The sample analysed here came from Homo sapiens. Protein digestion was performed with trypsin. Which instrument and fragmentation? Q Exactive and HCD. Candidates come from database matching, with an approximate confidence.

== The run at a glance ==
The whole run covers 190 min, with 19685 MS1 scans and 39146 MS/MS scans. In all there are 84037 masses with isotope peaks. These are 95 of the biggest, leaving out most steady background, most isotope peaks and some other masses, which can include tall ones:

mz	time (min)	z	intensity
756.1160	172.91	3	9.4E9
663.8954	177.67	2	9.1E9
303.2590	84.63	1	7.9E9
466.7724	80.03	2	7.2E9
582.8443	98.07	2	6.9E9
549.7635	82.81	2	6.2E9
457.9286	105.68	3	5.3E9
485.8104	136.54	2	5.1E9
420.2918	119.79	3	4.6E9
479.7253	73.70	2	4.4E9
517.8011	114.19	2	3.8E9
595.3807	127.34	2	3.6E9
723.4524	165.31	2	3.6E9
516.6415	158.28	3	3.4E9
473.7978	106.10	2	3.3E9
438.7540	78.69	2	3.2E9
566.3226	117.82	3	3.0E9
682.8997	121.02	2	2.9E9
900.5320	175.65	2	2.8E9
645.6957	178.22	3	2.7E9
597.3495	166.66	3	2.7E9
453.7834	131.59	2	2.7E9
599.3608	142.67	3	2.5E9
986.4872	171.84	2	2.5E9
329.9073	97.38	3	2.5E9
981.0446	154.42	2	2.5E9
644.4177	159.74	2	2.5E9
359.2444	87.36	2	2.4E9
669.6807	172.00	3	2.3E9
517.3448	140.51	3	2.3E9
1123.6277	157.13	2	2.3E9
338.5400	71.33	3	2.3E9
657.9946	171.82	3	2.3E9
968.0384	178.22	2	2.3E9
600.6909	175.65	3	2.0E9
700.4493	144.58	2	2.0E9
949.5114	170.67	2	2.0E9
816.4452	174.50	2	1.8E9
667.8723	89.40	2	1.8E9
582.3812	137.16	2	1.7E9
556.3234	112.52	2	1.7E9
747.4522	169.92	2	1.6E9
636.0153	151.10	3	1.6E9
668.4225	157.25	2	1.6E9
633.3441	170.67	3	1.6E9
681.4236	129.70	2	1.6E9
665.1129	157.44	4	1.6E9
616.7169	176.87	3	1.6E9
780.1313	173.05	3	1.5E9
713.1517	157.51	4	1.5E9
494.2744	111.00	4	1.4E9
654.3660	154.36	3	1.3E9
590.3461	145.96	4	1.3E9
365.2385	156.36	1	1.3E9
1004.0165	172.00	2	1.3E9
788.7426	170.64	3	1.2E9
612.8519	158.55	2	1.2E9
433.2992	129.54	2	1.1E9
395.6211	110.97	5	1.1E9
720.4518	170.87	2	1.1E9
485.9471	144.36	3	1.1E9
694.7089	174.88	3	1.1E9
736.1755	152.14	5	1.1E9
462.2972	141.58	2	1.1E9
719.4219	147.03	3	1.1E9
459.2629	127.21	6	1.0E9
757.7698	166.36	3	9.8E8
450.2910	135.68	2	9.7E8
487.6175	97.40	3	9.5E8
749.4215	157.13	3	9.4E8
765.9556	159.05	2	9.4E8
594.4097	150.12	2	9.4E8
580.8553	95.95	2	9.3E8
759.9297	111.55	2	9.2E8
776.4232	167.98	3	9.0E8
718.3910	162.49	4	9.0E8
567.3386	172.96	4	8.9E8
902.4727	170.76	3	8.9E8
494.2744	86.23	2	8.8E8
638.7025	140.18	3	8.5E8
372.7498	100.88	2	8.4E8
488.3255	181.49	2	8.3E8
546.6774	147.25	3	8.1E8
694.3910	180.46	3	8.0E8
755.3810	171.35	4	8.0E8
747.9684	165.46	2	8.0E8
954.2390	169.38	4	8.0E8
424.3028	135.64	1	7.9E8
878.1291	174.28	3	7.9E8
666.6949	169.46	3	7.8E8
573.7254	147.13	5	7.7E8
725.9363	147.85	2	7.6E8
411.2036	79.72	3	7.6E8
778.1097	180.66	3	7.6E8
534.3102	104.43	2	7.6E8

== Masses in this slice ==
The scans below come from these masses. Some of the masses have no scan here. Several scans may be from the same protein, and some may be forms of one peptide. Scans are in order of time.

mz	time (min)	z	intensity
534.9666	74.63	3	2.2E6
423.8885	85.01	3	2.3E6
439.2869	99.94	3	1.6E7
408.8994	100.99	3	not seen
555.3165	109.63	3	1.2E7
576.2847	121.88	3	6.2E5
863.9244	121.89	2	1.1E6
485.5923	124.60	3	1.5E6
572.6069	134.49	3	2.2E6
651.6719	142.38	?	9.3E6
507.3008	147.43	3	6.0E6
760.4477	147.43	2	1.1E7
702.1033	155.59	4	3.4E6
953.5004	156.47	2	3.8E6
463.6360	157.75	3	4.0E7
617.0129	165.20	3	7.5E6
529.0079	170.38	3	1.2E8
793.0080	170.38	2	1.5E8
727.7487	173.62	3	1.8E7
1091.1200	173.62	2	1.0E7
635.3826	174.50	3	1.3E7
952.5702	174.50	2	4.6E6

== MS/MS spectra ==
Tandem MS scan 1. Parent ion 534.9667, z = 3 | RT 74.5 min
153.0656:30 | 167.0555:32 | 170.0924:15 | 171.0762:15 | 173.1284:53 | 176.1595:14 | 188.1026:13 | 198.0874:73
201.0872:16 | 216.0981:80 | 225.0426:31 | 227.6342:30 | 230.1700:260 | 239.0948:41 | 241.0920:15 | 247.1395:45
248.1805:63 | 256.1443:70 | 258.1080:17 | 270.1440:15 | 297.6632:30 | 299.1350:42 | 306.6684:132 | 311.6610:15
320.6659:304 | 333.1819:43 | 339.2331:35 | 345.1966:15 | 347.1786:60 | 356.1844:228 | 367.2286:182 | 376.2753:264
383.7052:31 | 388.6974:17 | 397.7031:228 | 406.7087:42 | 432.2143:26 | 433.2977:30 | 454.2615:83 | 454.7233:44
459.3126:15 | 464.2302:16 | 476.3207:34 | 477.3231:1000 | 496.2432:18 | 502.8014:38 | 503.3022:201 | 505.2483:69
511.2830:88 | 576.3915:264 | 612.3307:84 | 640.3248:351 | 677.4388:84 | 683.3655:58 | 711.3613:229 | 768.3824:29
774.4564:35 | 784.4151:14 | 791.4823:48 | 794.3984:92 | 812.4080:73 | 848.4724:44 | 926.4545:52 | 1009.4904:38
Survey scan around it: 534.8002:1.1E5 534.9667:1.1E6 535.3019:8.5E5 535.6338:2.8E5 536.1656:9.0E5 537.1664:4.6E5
What each peak is:
477.3231	y2+
640.3248	b4+
320.6659	b4++
576.3915	y3+
376.2753	y1+
230.1700	intact tag
711.3613	b5+
356.1844	b5++
397.7031	b6-H2O++
367.2286	b1+
794.3984	b6-H2O+
511.2830	b3+
612.3307	a4+
677.4388	y4+
454.2615	b2+
216.0981	TN internal
198.0874	TN-H2O internal
812.4080	b6+
256.1443	b3++
505.2483	b8-H2O++
347.1786	b5-H2O++
683.3655	a5+
926.4545	b7+
791.4823	y5+
247.1395	b3-H2O++
454.7233	b7-H2O++
406.7087	b6++
1009.4904	b8-H2O+
339.2331	a1+
774.4564	y5-NH3+
227.6342	b2++
258.1080	GEA internal
201.0872	EA internal
459.3126	y2-H2O+
311.6610	b4-H2O++
784.4151	a6+
188.1026	TN-CO internal
Possible identities:
#1 [+229.1629]-HSGEATNTVTK[+229.1629] | almost certain

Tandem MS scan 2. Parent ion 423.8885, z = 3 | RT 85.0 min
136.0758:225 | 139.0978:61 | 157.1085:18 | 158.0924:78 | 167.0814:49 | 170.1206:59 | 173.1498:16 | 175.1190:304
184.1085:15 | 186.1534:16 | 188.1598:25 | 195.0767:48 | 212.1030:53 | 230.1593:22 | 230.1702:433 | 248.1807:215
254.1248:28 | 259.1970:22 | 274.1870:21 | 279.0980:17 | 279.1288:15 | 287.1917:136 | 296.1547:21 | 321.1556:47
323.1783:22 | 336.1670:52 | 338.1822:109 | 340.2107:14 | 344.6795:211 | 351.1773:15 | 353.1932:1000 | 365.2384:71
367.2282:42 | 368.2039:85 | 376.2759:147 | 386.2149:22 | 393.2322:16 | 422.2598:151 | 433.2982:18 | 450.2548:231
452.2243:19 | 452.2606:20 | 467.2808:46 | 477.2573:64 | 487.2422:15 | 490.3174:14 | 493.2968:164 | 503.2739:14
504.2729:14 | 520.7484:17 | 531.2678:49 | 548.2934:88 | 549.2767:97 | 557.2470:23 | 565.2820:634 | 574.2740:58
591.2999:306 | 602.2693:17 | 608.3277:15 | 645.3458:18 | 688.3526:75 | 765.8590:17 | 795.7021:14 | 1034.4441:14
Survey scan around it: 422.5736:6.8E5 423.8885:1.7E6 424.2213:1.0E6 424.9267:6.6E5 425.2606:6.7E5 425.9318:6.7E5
What each peak is:
353.1932	y5++
565.2820	b3+
230.1702	intact tag
591.2999	y4-NH3+
175.1190	y1+
450.2548	b2+
136.0758	imm Y
344.6795	y5-NH3++
422.2598	a2+
287.1917	b1+
338.1822	y2+
368.2039	PNR internal
158.0924	y1-NH3+
688.3526	y5-NH3+
477.2573	y3-NH3+
212.1030	PN internal
531.2678	PNRY internal
321.1556	y2-NH3+
259.1970	a1+
296.1547	y4-NH3++
157.1085	y1-H2O+
279.0980	YD internal
608.3277	y4+
184.1085	PN-CO internal
Possible identities:
#1 [+229.1629]-GYDPNRYR | highly likely

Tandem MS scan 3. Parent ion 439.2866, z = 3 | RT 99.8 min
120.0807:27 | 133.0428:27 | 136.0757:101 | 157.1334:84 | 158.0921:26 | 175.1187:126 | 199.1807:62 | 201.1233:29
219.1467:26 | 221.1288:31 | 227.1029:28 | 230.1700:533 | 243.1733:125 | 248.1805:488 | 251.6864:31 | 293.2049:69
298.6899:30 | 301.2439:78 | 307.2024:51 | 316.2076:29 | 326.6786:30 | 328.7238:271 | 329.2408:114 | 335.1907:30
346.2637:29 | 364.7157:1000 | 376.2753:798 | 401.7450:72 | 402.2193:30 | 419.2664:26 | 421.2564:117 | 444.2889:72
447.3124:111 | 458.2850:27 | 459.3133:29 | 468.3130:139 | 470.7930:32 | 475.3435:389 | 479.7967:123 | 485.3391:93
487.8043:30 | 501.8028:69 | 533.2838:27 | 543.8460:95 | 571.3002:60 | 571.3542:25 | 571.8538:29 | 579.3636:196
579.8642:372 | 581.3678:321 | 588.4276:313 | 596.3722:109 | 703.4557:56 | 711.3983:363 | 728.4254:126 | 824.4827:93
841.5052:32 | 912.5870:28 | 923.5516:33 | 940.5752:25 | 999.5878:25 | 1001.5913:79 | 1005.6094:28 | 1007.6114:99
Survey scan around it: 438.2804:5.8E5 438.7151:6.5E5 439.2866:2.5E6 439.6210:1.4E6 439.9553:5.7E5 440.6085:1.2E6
What each peak is:
364.7157	b4++
376.2753	y1+
230.1700	intact tag
475.3435	y2+
711.3983	b4-NH3+
588.4276	y3+
468.3130	b2-NH3+
728.4254	b4+
243.1733	b2++
421.2564	b5++
329.2408	b1+
596.3722	b3-NH3+
824.4827	b5-NH3+
485.3391	b2+
301.2439	a1+
703.4557	y4+
307.2024	b3++
923.5516	b6-NH3+
841.5052	b5+
470.7930	b6++
298.6899	b3-NH3++
912.5870	a6+
940.5752	b6+
Possible identities:
#1 [+229.1629]-VRQDLVK[+229.1629] | almost certain

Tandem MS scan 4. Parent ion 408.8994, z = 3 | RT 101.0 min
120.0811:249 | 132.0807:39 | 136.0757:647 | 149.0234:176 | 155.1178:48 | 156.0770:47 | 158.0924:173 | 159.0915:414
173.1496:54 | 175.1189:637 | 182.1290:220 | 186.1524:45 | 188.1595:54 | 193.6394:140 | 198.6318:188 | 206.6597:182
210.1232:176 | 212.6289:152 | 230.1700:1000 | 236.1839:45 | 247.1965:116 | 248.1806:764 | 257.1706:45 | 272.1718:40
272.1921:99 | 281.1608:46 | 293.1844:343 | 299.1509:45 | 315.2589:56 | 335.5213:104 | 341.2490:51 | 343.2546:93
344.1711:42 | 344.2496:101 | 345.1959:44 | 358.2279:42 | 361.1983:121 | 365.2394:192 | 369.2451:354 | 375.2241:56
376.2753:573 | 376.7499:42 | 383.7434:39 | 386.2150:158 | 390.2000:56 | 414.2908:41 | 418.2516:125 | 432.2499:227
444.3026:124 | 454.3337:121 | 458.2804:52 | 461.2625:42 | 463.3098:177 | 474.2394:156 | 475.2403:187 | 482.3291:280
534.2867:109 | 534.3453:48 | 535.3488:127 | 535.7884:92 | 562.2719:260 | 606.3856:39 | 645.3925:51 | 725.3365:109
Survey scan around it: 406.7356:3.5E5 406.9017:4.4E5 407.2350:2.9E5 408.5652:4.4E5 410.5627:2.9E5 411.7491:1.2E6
What each peak is:
230.1700	intact tag
136.0757	imm Y
175.1189	y1+
159.0915	imm W
482.3291	b2-NH3+
562.2719	y4+
432.2499	b5++
475.2403	y3+
158.0924	y1-NH3+
193.6394	b1++
361.1983	y2+
725.3365	y5+
645.3925	b3-NH3+
344.1711	y2-NH3+
Possible identities:
#1 [+229.1629]-RLYSNWR at M+1 | almost certain

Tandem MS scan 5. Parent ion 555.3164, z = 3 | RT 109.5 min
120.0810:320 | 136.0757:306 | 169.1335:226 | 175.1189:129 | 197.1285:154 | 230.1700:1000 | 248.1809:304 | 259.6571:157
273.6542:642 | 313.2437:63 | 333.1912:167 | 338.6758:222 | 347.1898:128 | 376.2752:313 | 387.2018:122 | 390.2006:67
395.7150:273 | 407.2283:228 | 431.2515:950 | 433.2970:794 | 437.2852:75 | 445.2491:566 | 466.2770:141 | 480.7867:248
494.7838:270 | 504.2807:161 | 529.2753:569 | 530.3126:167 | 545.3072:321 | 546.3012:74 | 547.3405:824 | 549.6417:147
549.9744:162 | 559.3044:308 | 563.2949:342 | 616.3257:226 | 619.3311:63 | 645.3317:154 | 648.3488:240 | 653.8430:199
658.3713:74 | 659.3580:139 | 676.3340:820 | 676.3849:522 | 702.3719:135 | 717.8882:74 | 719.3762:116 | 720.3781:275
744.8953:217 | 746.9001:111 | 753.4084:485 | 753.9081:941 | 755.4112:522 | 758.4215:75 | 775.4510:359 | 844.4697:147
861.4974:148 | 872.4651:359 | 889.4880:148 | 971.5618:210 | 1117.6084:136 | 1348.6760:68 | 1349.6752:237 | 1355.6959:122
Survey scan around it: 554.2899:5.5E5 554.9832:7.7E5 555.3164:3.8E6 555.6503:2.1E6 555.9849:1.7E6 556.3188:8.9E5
What each peak is:
230.1700	intact tag
547.3405	y3+
433.2970	y2+
273.6542	b2++
529.2753	b2-NH3+
445.2491	b5++
676.3849	y4+
775.4510	y5+
872.4651	b5-NH3+
120.0810	imm F
376.2752	y1+
559.3044	b7++
395.7150	b4++
494.7838	b6++
169.1335	PV-CO internal
616.3257	b8++
338.6758	b3-NH3++
530.3126	y3-NH3+
549.9744	p-NH3+++ 13C
197.1285	PV internal
889.4880	b5+
861.4974	a5+
549.6417	p-NH3+++
659.3580	y4-NH3+
1117.6084	b7+
347.1898	b3++
387.2018	b4-NH3++
758.4215	y5-NH3+
658.3713	y4-H2O+
546.3012	b2+
390.2006	b1+
Possible identities:
#1 [+229.1629]-C[+57.0215]RFPVVENGK[+229.1629] | almost certain

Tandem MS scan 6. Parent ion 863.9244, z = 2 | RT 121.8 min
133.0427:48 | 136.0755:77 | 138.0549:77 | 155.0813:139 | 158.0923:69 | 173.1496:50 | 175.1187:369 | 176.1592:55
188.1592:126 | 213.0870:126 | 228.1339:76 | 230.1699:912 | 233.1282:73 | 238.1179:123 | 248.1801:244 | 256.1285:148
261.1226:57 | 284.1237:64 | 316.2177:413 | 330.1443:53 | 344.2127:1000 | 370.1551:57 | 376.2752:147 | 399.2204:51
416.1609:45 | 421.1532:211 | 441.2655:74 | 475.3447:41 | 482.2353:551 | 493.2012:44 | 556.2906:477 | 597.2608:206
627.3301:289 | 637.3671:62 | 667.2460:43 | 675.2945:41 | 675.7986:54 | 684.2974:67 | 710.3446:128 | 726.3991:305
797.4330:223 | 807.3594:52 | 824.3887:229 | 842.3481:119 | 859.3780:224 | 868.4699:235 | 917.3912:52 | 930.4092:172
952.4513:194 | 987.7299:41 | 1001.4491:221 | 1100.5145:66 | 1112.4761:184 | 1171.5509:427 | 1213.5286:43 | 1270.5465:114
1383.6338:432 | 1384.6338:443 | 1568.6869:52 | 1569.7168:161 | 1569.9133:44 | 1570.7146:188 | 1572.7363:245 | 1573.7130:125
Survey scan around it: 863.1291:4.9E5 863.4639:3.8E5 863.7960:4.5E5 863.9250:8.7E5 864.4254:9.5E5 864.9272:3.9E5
What each peak is:
344.2127	b1+
230.1699	intact tag
556.2906	b3+
1384.6338	y12+ 13C
1383.6338	y12+
1171.5509	y10+
316.2177	a1+
175.1187	y1+
726.3991	b5+
627.3301	b4+
868.4699	b7+
859.3780	y6+
797.4330	b6+
1001.4491	y8+
421.1532	PYC[+57.0215] internal
930.4092	y7+
213.0870	PD internal
842.3481	y6-NH3+
136.0755	imm Y
441.2655	b2+
233.1282	PY-CO internal
158.0923	y1-NH3+
1100.5145	y9+
284.1237	PDA internal
261.1226	PY internal
133.0427	imm C(cam)
Possible identities:
#1 [+229.1629]-NPDAVAAPYC[+57.0215]YTR | almost certain

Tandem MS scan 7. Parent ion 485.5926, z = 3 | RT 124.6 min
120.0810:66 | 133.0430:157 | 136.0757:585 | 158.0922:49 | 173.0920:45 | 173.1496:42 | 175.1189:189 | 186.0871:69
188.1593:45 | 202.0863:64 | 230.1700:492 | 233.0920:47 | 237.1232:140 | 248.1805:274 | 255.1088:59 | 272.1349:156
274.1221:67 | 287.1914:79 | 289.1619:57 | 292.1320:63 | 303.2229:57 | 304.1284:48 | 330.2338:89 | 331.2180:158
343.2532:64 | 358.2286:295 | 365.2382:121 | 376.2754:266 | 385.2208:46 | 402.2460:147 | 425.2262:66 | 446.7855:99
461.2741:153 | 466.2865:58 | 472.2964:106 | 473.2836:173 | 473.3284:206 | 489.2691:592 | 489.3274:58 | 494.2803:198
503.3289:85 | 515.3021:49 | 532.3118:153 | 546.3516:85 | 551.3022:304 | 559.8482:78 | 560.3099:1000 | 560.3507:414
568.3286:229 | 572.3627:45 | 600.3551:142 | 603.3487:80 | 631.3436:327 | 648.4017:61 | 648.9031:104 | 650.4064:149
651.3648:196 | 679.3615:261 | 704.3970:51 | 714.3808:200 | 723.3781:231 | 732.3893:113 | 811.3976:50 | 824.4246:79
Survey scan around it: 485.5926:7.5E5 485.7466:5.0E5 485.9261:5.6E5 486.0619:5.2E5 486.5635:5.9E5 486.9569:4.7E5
What each peak is:
560.3099	b4+
489.2691	b3+
136.0757	imm Y
230.1700	intact tag
631.3436	b5+
358.2286	b2+
723.3781	y6+
714.3808	b6-H2O+
175.1189	y1+
473.2836	y4+
272.1349	y2-NH3+
461.2741	a3+
532.3118	a4+
402.2460	y3+
732.3893	b6+
330.2338	a2+
603.3487	a5+
824.4246	y7+
287.1914	b1+
274.1221	AMA internal
289.1619	y2+
704.3970	a6+
158.0922	y1-NH3+
385.2208	y3-NH3+
173.0920	AT internal
Possible identities:
#1 [+229.1629]-GAMAATYSALNR | almost certain

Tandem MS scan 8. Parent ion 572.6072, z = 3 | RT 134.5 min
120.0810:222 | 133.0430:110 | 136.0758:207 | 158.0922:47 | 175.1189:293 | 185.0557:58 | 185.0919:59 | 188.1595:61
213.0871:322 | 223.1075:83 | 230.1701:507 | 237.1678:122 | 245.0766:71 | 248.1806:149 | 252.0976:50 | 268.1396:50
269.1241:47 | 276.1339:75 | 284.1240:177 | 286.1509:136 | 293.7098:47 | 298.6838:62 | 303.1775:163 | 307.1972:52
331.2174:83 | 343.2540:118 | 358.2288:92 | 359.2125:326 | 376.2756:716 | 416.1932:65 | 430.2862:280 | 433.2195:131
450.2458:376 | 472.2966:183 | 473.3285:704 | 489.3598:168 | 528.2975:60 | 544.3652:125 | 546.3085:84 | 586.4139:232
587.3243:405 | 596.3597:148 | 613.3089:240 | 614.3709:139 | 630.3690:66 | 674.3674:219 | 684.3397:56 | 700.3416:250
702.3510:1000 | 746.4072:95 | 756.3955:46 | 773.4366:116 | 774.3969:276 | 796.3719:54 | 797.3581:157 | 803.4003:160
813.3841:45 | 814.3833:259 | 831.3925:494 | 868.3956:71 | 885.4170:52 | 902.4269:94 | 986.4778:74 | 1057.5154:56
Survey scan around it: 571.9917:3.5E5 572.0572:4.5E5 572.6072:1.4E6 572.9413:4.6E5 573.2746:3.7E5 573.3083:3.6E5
What each peak is:
702.3510	b4+
230.1701	intact tag
831.3925	b5+
587.3243	b3+
450.2458	y3+
359.2125	b1+
175.1189	y1+
814.3833	y6+
700.3416	y5+
613.3089	y4+
120.0810	imm F
136.0758	imm Y
472.2966	b2+
303.1775	y2+
803.4003	a5+
797.3581	y6-NH3+
286.1509	y2-NH3+
433.2195	y3-NH3+
902.4269	b6+
331.2174	a1+
276.1339	FQ internal
868.3956	y7-NH3+
245.0766	DE internal
684.3397	b4-H2O+
796.3719	y6-H2O+
885.4170	y7+
158.0922	y1-NH3+
813.3841	b5-H2O+
Possible identities:
#1 [+229.1629]-EIDDEANSYFQR | almost certain
Apparently also in the isolation window: [+229.1629]-QSTQVMAASM[+15.9949]SAFDPLK[+229.1629]/4 at m/z 572.31, with y1+ 376.2756, y2+ 489.3598, b3+ 546.3085, y3+ 586.4139, b4+ 674.3674, b5+ 773.4366

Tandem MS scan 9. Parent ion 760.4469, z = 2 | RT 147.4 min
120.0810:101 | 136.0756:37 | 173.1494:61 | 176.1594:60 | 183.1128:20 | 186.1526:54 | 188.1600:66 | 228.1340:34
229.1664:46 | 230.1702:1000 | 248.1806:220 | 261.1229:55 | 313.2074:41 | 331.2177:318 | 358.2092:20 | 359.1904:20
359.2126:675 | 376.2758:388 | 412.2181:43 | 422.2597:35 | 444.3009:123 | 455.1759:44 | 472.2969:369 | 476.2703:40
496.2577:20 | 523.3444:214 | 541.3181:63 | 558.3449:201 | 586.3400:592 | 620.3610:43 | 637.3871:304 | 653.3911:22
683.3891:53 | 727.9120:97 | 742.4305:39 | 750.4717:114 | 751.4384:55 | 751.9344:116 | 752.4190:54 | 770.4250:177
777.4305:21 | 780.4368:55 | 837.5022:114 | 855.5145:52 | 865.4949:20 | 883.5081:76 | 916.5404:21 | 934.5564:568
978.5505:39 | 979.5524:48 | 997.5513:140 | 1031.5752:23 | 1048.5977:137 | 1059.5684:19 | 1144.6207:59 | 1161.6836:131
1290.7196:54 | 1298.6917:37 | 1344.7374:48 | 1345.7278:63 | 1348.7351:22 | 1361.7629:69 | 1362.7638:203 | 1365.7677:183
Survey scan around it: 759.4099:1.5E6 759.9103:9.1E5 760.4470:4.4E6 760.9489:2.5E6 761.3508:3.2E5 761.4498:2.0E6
What each peak is:
230.1702	intact tag
359.2126	b1+
586.3400	b3+
934.5564	y6+
376.2758	y1+
472.2969	b2+
331.2177	a1+
637.3871	y3+
523.3444	y2+
558.3449	a3+
770.4250	b5+
997.5513	b7+
1048.5977	y7+
1161.6836	y8+
444.3009	a2+
751.9344	p-NH3++
837.5022	y5+
750.4717	y4+
120.0810	imm F
883.5081	b6+
1144.6207	b8+
751.4384	p-H2O++
752.4190	b5-H2O+
683.3891	b4+
855.5145	a6+
412.2181	LNPS internal
620.3610	y3-NH3+
742.4305	a5+
228.1340	LN internal
1031.5752	y7-NH3+
916.5404	y6-H2O+
865.4949	b6-H2O+
Possible identities:
#1 [+229.1629]-ELNPSLNFK[+229.1629] | almost certain

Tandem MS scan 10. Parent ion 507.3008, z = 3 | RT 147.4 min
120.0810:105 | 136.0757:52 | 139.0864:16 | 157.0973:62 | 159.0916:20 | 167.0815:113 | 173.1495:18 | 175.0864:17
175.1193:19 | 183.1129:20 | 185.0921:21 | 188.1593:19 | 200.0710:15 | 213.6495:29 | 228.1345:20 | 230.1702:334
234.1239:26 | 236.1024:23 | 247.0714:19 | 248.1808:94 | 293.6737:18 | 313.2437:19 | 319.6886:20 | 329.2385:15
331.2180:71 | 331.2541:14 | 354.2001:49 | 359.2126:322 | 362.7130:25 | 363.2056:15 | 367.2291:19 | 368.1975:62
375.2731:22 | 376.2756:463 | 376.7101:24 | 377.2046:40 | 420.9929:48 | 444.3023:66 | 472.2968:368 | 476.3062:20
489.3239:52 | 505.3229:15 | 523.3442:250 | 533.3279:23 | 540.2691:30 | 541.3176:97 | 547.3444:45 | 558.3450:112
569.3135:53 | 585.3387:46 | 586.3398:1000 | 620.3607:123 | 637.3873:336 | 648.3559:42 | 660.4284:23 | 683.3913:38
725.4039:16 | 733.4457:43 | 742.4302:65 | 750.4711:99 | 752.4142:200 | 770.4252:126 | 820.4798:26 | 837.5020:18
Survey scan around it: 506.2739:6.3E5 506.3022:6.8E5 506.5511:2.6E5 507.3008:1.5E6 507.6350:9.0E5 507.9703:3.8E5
The same neutral mass as scan 9, at another charge and at about the same time. Recurring here: scan 9's b3+, b4+, b5+, y1+, y2+, y3+, y4+ and y5+.
What each peak is:
586.3398	b3+
376.2756	y1+
472.2968	b2+
637.3873	y3+
230.1702	intact tag
359.2126	b1+
523.3442	y2+
752.4142	b5-H2O+
770.4252	b5+
620.3607	y3-NH3+
167.0815	PS-H2O internal
558.3450	a3+
120.0810	imm F
750.4711	y4+
331.2180	a1+
444.3023	a2+
742.4302	a5+
157.0973	PS-CO internal
569.3135	b3-NH3+
733.4457	y4-NH3+
683.3913	b4+
820.4798	y5-NH3+
185.0921	PS internal
228.1345	LN internal
367.2291	y4-NH3++
837.5020	y5+
Possible identities:
#1 [+229.1629]-ELNPSLNFK[+229.1629] | almost certain

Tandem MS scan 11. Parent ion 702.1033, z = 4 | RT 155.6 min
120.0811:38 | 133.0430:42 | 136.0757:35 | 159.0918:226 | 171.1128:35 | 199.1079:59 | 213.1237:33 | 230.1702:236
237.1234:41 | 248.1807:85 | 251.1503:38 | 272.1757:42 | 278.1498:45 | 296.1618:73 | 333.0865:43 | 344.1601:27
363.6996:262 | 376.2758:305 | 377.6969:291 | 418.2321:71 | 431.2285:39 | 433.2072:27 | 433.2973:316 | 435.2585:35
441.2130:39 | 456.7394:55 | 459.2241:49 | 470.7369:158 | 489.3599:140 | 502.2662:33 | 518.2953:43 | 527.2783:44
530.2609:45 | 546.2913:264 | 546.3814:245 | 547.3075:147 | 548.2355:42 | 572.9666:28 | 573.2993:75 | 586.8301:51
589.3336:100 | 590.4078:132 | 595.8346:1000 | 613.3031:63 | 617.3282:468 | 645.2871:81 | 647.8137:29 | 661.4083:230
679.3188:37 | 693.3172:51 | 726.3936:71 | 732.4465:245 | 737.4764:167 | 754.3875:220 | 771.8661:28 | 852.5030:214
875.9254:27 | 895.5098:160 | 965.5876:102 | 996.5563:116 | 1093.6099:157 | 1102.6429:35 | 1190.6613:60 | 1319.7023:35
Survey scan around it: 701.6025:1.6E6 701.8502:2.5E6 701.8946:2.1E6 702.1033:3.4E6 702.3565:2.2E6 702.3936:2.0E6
What each peak is:
617.3282	b4+
376.2758	y1+
377.6969	b5++
546.2913	b3+
230.1702	intact tag
159.0918	imm W
754.3875	b5+
852.5030	y5+
737.4764	y4+
470.7369	b6++
489.3599	y2+
590.4078	y3+
965.5876	y6+
589.3336	a4+
726.3936	a5+
418.2321	b2+
613.3031	b9++
693.3172	b10++
527.2783	b7++
333.0865	GDC[+57.0215] internal
518.2953	a3+
133.0430	imm C(cam)
120.0811	imm F
251.1503	HL internal
171.1128	IG internal
1102.6429	y7+
1319.7023	y9+
875.9254	y13++
Possible identities:
#1 [+229.1629]-GMQAHWIGDC[+57.0215]VGC[+57.0215]HLDFTLK[+229.1629] at M+2 | almost certain

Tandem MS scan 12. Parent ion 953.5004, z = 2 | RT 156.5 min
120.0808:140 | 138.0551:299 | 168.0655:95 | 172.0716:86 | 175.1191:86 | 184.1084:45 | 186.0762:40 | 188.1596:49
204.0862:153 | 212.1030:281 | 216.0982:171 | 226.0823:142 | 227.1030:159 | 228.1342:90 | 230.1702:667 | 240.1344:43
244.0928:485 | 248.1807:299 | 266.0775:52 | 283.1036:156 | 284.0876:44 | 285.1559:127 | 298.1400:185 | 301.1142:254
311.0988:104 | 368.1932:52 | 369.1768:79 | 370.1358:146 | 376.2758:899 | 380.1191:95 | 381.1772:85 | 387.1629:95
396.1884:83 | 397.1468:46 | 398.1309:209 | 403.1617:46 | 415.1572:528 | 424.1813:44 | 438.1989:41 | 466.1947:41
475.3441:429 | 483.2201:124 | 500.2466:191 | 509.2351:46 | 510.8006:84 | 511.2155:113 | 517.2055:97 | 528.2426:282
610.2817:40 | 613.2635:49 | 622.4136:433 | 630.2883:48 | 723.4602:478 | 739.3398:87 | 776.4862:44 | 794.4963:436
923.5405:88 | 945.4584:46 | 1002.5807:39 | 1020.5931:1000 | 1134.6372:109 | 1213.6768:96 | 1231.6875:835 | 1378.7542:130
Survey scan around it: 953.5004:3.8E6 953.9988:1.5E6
What each peak is:
1020.5931	y7+
376.2758	y1+
1231.6875	y9+
230.1702	intact tag
415.1572	b4+
244.0928	b2+
723.4602	y4+
794.4963	y5+
622.4136	y3+
475.3441	y2+
528.2426	b5+
212.1030	PN internal
301.1142	b3+
398.1309	b4-NH3+
500.2466	a5+
298.1400	PEA internal
216.0982	a2+
227.1030	PE internal
283.1036	b3-H2O+
226.0823	b2-H2O+
120.0808	imm F
1378.7542	y10+
285.1559	GNI internal
511.2155	b5-NH3+
1134.6372	y8+
1213.6768	y9-H2O+
387.1629	a4+
228.1342	NI internal
923.5405	y6+
172.0716	GN internal
510.8006	y7++
397.1468	b4-H2O+
509.2351	PNPEA internal
184.1084	PN-CO internal
284.0876	b3-NH3+
776.4862	y5-H2O+
438.1989	PNPE internal
610.2817	PNPEAT internal
1002.5807	y7-H2O+
Possible identities:
#1 NEGNIFPNPEATFVK[+229.1629] | almost certain

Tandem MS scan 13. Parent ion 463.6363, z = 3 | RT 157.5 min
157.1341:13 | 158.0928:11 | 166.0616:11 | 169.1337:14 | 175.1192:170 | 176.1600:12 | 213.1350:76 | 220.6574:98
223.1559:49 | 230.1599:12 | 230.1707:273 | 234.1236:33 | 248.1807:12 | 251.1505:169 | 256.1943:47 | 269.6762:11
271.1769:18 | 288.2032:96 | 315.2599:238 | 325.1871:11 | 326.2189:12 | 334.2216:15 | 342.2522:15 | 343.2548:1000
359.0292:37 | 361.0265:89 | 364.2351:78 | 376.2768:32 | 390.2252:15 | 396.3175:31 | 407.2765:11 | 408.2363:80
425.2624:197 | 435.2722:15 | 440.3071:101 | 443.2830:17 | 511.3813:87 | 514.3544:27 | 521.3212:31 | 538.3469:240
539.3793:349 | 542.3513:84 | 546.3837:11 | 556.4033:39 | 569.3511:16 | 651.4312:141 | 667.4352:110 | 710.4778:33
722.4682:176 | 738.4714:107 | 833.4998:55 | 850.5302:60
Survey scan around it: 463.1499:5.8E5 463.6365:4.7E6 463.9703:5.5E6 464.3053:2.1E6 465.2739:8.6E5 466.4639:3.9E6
What each peak is:
343.2548	b1+
539.3793	b3+
230.1707	intact tag
538.3469	y4+
315.2599	a1+
425.2624	y3+
722.4682	y6+
175.1192	y1+
251.1505	LH internal
651.4312	y5+
667.4352	b4+
738.4714	b5+
440.3071	b2+
288.2032	y2+
511.3813	a3+
542.3513	b8-H2O++
408.2363	y3-NH3+
364.2351	LLH internal
213.1350	y3++
850.5302	y7+
833.4998	y7-NH3+
223.1559	LH-CO internal
710.4778	a5+
521.3212	y4-NH3+
271.1769	y2-NH3+
435.2722	ALLH internal
326.2189	y5++
269.6762	y4++
325.1871	PVQ internal
158.0928	y1-NH3+
Possible identities:
#1 [+229.1629]-IPVQALLHLR | almost certain

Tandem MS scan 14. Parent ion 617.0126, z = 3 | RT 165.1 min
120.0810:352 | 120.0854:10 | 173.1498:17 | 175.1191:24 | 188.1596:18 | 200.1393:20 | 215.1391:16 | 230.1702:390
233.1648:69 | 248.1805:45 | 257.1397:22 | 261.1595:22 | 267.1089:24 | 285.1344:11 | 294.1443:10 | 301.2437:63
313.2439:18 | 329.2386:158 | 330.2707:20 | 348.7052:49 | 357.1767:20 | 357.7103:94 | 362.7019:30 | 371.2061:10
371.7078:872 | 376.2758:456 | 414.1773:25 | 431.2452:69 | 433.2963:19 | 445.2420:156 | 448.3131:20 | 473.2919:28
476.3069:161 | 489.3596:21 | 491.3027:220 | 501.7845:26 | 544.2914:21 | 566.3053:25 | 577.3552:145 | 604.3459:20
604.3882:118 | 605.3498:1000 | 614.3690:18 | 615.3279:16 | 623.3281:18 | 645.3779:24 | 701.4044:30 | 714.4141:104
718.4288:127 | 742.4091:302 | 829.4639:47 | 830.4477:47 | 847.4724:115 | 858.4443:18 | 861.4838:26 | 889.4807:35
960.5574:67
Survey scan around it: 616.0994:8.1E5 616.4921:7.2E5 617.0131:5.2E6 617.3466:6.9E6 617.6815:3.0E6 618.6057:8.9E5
What each peak is:
605.3498	b3+
371.7078	b4++
376.2758	y1+
230.1702	intact tag
120.0810	imm F
742.4091	b4+
491.3027	y2+
476.3069	b2+
329.2386	b1+
445.2420	b5++
577.3552	a3+
718.4288	y4+
604.3882	y3+
847.4724	y5+
714.4141	a4+
233.1648	FL-CO internal
960.5574	y6+
301.2437	a1+
830.4477	y5-NH3+
829.4639	y5-H2O+
889.4807	b5+
701.4044	y4-NH3+
362.7019	b4-H2O++
473.2919	y2-H2O+
501.7845	b6++
861.4838	a5+
414.1773	FEH internal
566.3053	b7++
267.1089	EH internal
257.1397	HF-CO internal
261.1595	FL internal
357.1767	LEN internal
448.3131	a2+
623.3281	b8++
285.1344	HF internal
Possible identities:
#1 [+229.1629]-VFEHFLENLDK[+229.1629] | almost certain

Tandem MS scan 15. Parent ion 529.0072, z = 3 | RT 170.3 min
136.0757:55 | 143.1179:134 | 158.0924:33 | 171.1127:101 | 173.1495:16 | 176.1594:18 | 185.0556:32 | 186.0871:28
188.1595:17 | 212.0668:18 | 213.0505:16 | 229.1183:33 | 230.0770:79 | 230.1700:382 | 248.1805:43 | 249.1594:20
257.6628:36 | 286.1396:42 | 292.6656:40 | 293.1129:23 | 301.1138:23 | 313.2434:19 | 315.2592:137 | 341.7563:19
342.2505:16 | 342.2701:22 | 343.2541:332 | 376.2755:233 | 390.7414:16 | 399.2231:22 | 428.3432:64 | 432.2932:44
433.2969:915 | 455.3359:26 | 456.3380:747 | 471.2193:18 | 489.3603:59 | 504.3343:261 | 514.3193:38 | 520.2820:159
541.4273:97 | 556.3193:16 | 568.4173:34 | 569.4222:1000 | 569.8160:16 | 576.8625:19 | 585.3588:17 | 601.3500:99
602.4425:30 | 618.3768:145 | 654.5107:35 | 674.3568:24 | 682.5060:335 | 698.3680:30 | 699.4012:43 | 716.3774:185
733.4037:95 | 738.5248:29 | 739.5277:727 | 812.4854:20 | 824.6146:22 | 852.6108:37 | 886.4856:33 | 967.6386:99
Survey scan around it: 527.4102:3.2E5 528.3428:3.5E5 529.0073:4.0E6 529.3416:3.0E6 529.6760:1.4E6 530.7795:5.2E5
What each peak is:
569.4222	b3+
433.2969	y2+
456.3380	b2+
739.5277	b5+
230.1700	intact tag
682.5060	b4+
343.2541	b1+
504.3343	y3+
376.2755	y1+
716.3774	y5-NH3+
618.3768	y4+
315.2592	a1+
143.1179	LG-CO internal
171.1127	LG internal
967.6386	b7+
601.3500	y4-NH3+
541.4273	a3+
733.4037	y5+
230.0770	DN internal
428.3432	a2+
286.1396	GLD internal
852.6108	b6+
654.5107	a4+
158.0924	NA-CO internal
886.4856	y7-NH3+
229.1183	LD internal
186.0871	NA internal
301.1138	DNA internal
824.6146	a6+
399.2231	LGLD internal
Possible identities:
#1 [+229.1629]-ILLLGLDNAGK[+229.1629] | more likely than not
#2 [+229.1629]-ILILGLDNAGK[+229.1629] | less likely

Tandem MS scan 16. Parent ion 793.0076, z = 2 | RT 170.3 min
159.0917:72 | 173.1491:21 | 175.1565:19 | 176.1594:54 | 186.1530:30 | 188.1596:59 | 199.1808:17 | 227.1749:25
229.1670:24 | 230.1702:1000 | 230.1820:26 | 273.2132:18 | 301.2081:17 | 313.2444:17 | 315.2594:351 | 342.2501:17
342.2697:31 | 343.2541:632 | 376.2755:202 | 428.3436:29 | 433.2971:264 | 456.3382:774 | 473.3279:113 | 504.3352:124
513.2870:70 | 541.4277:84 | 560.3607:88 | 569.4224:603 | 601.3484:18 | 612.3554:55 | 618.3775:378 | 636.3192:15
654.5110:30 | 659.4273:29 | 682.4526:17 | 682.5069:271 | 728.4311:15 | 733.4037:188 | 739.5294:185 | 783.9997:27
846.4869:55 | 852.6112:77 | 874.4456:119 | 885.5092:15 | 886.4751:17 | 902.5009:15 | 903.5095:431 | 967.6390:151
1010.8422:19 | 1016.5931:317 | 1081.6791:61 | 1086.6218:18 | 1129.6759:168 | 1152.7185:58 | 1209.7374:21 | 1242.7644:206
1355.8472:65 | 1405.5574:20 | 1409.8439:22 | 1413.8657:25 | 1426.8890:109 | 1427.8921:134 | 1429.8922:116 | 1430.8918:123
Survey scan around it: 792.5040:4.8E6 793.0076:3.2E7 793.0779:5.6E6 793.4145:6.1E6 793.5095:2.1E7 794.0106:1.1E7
What each peak is:
230.1702	intact tag
456.3382	b2+
343.2541	b1+
569.4224	b3+
903.5095	y7+
618.3775	y4+
315.2594	a1+
1016.5931	y8+
682.5069	b4+
433.2971	y2+
1242.7644	y10+
376.2755	y1+
733.4037	y5+
739.5294	b5+
1129.6759	y9+
967.6390	b7+
504.3352	y3+
541.4277	a3+
852.6112	b6+
1081.6791	b8+
1152.7185	b9+
846.4869	y6+
654.5110	a4+
428.3436	a2+
783.9997	p-H2O++
227.1749	LL internal
1209.7374	b10+
601.3484	y4-NH3+
886.4751	y7-NH3+
199.1808	LL-CO internal
Possible identities:
#1 [+229.1629]-ILLLGLDNAGK[+229.1629] | more likely than not
#2 [+229.1629]-ILILGLDNAGK[+229.1629] | less likely

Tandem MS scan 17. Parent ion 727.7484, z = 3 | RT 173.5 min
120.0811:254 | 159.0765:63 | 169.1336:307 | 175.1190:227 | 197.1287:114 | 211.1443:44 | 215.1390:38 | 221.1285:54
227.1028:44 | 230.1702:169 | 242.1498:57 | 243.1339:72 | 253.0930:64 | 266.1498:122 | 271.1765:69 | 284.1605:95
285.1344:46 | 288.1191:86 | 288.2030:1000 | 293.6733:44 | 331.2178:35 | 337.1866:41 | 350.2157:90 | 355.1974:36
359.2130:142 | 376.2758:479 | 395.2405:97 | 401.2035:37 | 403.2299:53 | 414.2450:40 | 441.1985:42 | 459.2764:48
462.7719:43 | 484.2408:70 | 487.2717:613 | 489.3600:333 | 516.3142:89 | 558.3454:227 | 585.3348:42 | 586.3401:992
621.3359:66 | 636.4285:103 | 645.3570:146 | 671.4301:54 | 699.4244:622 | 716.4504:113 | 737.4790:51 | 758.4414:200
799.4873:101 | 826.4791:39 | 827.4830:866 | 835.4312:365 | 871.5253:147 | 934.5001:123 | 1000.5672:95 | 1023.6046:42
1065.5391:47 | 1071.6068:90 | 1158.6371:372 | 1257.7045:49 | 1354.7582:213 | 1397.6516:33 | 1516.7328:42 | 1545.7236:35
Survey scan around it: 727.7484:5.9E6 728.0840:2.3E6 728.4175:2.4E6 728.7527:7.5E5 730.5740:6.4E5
What each peak is:
288.2030	y2+
586.3401	b3+
827.4830	b5+
699.4244	b4+
487.2717	b2+
1158.6371	y10+
169.1336	PV-CO internal
558.3454	a3+
175.1190	y1+
1354.7582	y12+
758.4414	y6+
230.1702	intact tag
871.5253	y7+
645.3570	y5+
359.2130	b1+
266.1498	PVS-H2O internal
197.1287	PV internal
799.4873	a5+
1000.5672	y8+
284.1605	PVS internal
1071.6068	y9+
516.3142	y4+
288.1191	SAE internal
243.1339	EL internal
484.2408	PVSAE internal
271.1765	y2-NH3+
159.0765	SA internal
242.1498	LQ internal
671.4301	a4+
403.2299	y3+
1257.7045	y11+
459.2764	a2+
1023.6046	b7+
215.1390	EL-CO internal
401.2035	SAEL internal
355.1974	PVSA internal
331.2178	a1+
Possible identities:
#1 [+229.1629]-EQVLQPVSAELLELDIR | almost certain

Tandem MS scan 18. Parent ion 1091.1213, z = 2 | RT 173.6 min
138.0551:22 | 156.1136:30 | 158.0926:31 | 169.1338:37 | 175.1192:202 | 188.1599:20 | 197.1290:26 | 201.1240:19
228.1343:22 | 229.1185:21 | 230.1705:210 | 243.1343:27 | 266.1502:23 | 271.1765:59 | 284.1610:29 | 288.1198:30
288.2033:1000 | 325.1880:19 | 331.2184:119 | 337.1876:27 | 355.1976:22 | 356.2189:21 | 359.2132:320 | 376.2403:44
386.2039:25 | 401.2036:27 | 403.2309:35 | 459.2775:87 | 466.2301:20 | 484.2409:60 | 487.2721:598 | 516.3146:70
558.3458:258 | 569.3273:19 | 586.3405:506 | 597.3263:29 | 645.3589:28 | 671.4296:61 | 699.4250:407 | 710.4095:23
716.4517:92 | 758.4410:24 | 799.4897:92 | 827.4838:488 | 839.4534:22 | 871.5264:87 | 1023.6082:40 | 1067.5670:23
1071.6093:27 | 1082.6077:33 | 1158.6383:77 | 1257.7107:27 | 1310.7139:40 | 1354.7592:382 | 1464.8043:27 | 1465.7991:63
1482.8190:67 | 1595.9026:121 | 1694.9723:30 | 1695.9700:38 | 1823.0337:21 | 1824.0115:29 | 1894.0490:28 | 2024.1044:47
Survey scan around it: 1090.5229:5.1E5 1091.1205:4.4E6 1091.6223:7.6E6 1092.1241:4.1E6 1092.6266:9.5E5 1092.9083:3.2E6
The same neutral mass as scan 17, in a different charge state and at about the same time. Recurring here: scan 17's y4+, y5+, y6+, y7+, y9+, y10+, y11+ and y12+.
What each peak is:
288.2033	y2+
487.2721	b2+
586.3405	b3+
827.4838	b5+
699.4250	b4+
1354.7592	y12+
359.2132	b1+
558.3458	a3+
230.1705	intact tag
175.1192	y1+
1595.9026	y14+
331.2184	a1+
799.4897	a5+
459.2775	a2+
871.5264	y7+
1158.6383	y10+
516.3146	y4+
1482.8190	y13+
1465.7991	y13-NH3+
671.4296	a4+
484.2409	PVSAE internal
271.1765	y2-NH3+
1310.7139	b10+
1023.6082	b7+
1695.9700	y15+ 13C
169.1338	PV-CO internal
403.2309	y3+
1082.6077	p-NH3++
158.0926	y1-NH3+
288.1198	SAE internal
1694.9723	y15+
597.3263	PVSAEL internal
284.1610	PVS internal
645.3589	y5+
1894.0490	b15+
1071.6093	y9+
1464.8043	y13-H2O+
401.2036	SAEL internal
243.1343	EL internal
1257.7107	y11+
197.1290	PV internal
386.2039	y3-NH3+
758.4410	y6+
266.1502	PVS-H2O internal
355.1976	PVSA internal
228.1343	QV internal
229.1185	LD internal
1823.0337	y16+
356.2189	ELL internal
201.1240	LD-CO internal
325.1880	QPV internal
Possible identities:
#1 [+229.1629]-EQVLQPVSAELLELDIR | almost certain

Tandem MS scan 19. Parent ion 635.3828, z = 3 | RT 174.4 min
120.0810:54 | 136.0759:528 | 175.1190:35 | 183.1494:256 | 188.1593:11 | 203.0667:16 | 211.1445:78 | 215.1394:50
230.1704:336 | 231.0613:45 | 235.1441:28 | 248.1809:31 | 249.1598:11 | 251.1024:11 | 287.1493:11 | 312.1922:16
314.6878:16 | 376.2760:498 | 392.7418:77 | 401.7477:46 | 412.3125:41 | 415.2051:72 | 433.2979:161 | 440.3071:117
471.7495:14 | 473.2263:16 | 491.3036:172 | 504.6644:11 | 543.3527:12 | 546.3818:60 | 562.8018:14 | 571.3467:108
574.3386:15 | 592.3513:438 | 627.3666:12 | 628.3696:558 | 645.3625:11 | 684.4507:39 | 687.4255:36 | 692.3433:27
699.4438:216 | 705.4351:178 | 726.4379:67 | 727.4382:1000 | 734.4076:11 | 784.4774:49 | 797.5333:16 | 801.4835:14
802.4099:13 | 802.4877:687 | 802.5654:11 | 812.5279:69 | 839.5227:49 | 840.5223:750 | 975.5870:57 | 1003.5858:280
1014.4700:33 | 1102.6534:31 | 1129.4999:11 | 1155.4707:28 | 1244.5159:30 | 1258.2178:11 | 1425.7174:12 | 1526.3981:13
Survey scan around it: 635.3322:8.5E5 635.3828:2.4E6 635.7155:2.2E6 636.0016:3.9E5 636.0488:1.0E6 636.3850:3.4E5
What each peak is:
727.4382	b5+
840.5223	b6+
802.4877	y5+
628.3696	b4+
136.0759	imm Y
376.2760	y1+
592.3513	y3+
230.1704	intact tag
1003.5858	b7+
183.1494	PL-CO internal
699.4438	a5+
705.4351	y4+
491.3036	y2+
440.3071	b2+
571.3467	b3+
211.1445	PL internal
392.7418	y5-H2O++
812.5279	a6+
975.5870	a7+
215.1394	LT internal
784.4774	y5-H2O+
401.7477	y5++
412.3125	a2+
687.4255	y4-H2O+
1102.6534	b8+
312.1922	PLT internal
574.3386	y3-H2O+
543.3527	a3+
Possible identities:
#1 [+229.1629]-PLMGVIYVPLTDK[+229.1629] | almost certain

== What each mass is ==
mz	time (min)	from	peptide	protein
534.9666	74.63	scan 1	[+229.1629]-HSGEATNTVTK[+229.1629]	CNOT1
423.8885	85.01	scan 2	[+229.1629]-GYDPNRYR	GNL1
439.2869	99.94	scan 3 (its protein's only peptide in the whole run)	[+229.1629]-VRQDLVK[+229.1629]	PDHX (rests on one peptide)
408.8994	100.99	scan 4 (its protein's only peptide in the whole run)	[+229.1629]-RLYSNWR at M+1	SUPT16H (rests on one peptide)
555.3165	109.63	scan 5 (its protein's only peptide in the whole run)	[+229.1629]-C[+57.0215]RFPVVENGK[+229.1629]	CD46 (rests on one peptide)
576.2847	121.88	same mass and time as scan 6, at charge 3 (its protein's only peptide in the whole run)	[+229.1629]-NPDAVAAPYC[+57.0215]YTR	LPA (rests on one peptide)
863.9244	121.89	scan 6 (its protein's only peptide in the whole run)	[+229.1629]-NPDAVAAPYC[+57.0215]YTR	LPA (rests on one peptide)
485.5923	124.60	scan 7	[+229.1629]-GAMAATYSALNR	RPS6KA3
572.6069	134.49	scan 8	[+229.1629]-EIDDEANSYFQR	CNOT1
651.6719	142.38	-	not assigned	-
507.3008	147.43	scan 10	[+229.1629]-ELNPSLNFK[+229.1629]	CNOT1
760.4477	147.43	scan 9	[+229.1629]-ELNPSLNFK[+229.1629]	CNOT1
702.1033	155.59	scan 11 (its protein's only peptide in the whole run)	[+229.1629]-GMQAHWIGDC[+57.0215]VGC[+57.0215]HLDFTLK[+229.1629] at M+2	LARS2 (rests on one peptide)
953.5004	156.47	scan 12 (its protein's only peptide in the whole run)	NEGNIFPNPEATFVK[+229.1629]	SUPT16H (rests on one peptide)
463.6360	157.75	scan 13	[+229.1629]-IPVQALLHLR	GNL1
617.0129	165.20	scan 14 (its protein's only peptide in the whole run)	[+229.1629]-VFEHFLENLDK[+229.1629]	PRIM1 (rests on one peptide)
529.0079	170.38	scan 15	[+229.1629]-ILLLGLDNAGK[+229.1629] (I or L uncertain)	ARL3 (or a close relative)
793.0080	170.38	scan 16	[+229.1629]-ILLLGLDNAGK[+229.1629] (I or L uncertain)	ARL3 (or a close relative)
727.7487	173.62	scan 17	[+229.1629]-EQVLQPVSAELLELDIR	GNL1
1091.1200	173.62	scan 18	[+229.1629]-EQVLQPVSAELLELDIR	GNL1
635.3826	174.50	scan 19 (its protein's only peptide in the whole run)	[+229.1629]-PLMGVIYVPLTDK[+229.1629]	PCMT1 (rests on one peptide)
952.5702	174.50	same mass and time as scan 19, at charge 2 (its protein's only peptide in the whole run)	[+229.1629]-PLMGVIYVPLTDK[+229.1629]	PCMT1 (rests on one peptide)

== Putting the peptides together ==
- Scans 1, 8, 9 and 10: 3 peptides of CCR4-NOT transcription complex subunit 1 (CNOT1, A5YKK6). These scans cover residues 347-355, 843-854 and 1949-1959 of its 2376 residues.
- Scans 2, 13, 17 and 18: 3 peptides of Guanine nucleotide-binding protein-like 1 (GNL1, P36915). These scans cover residues 75-82, 102-118 and 451-460 of its 607 residues.
- Scans 4 and 12: 2 peptides of FACT complex subunit SPT16 (SUPT16H, Q9Y5B9). These scans cover residues 16-22 and 582-596 of its 1047 residues.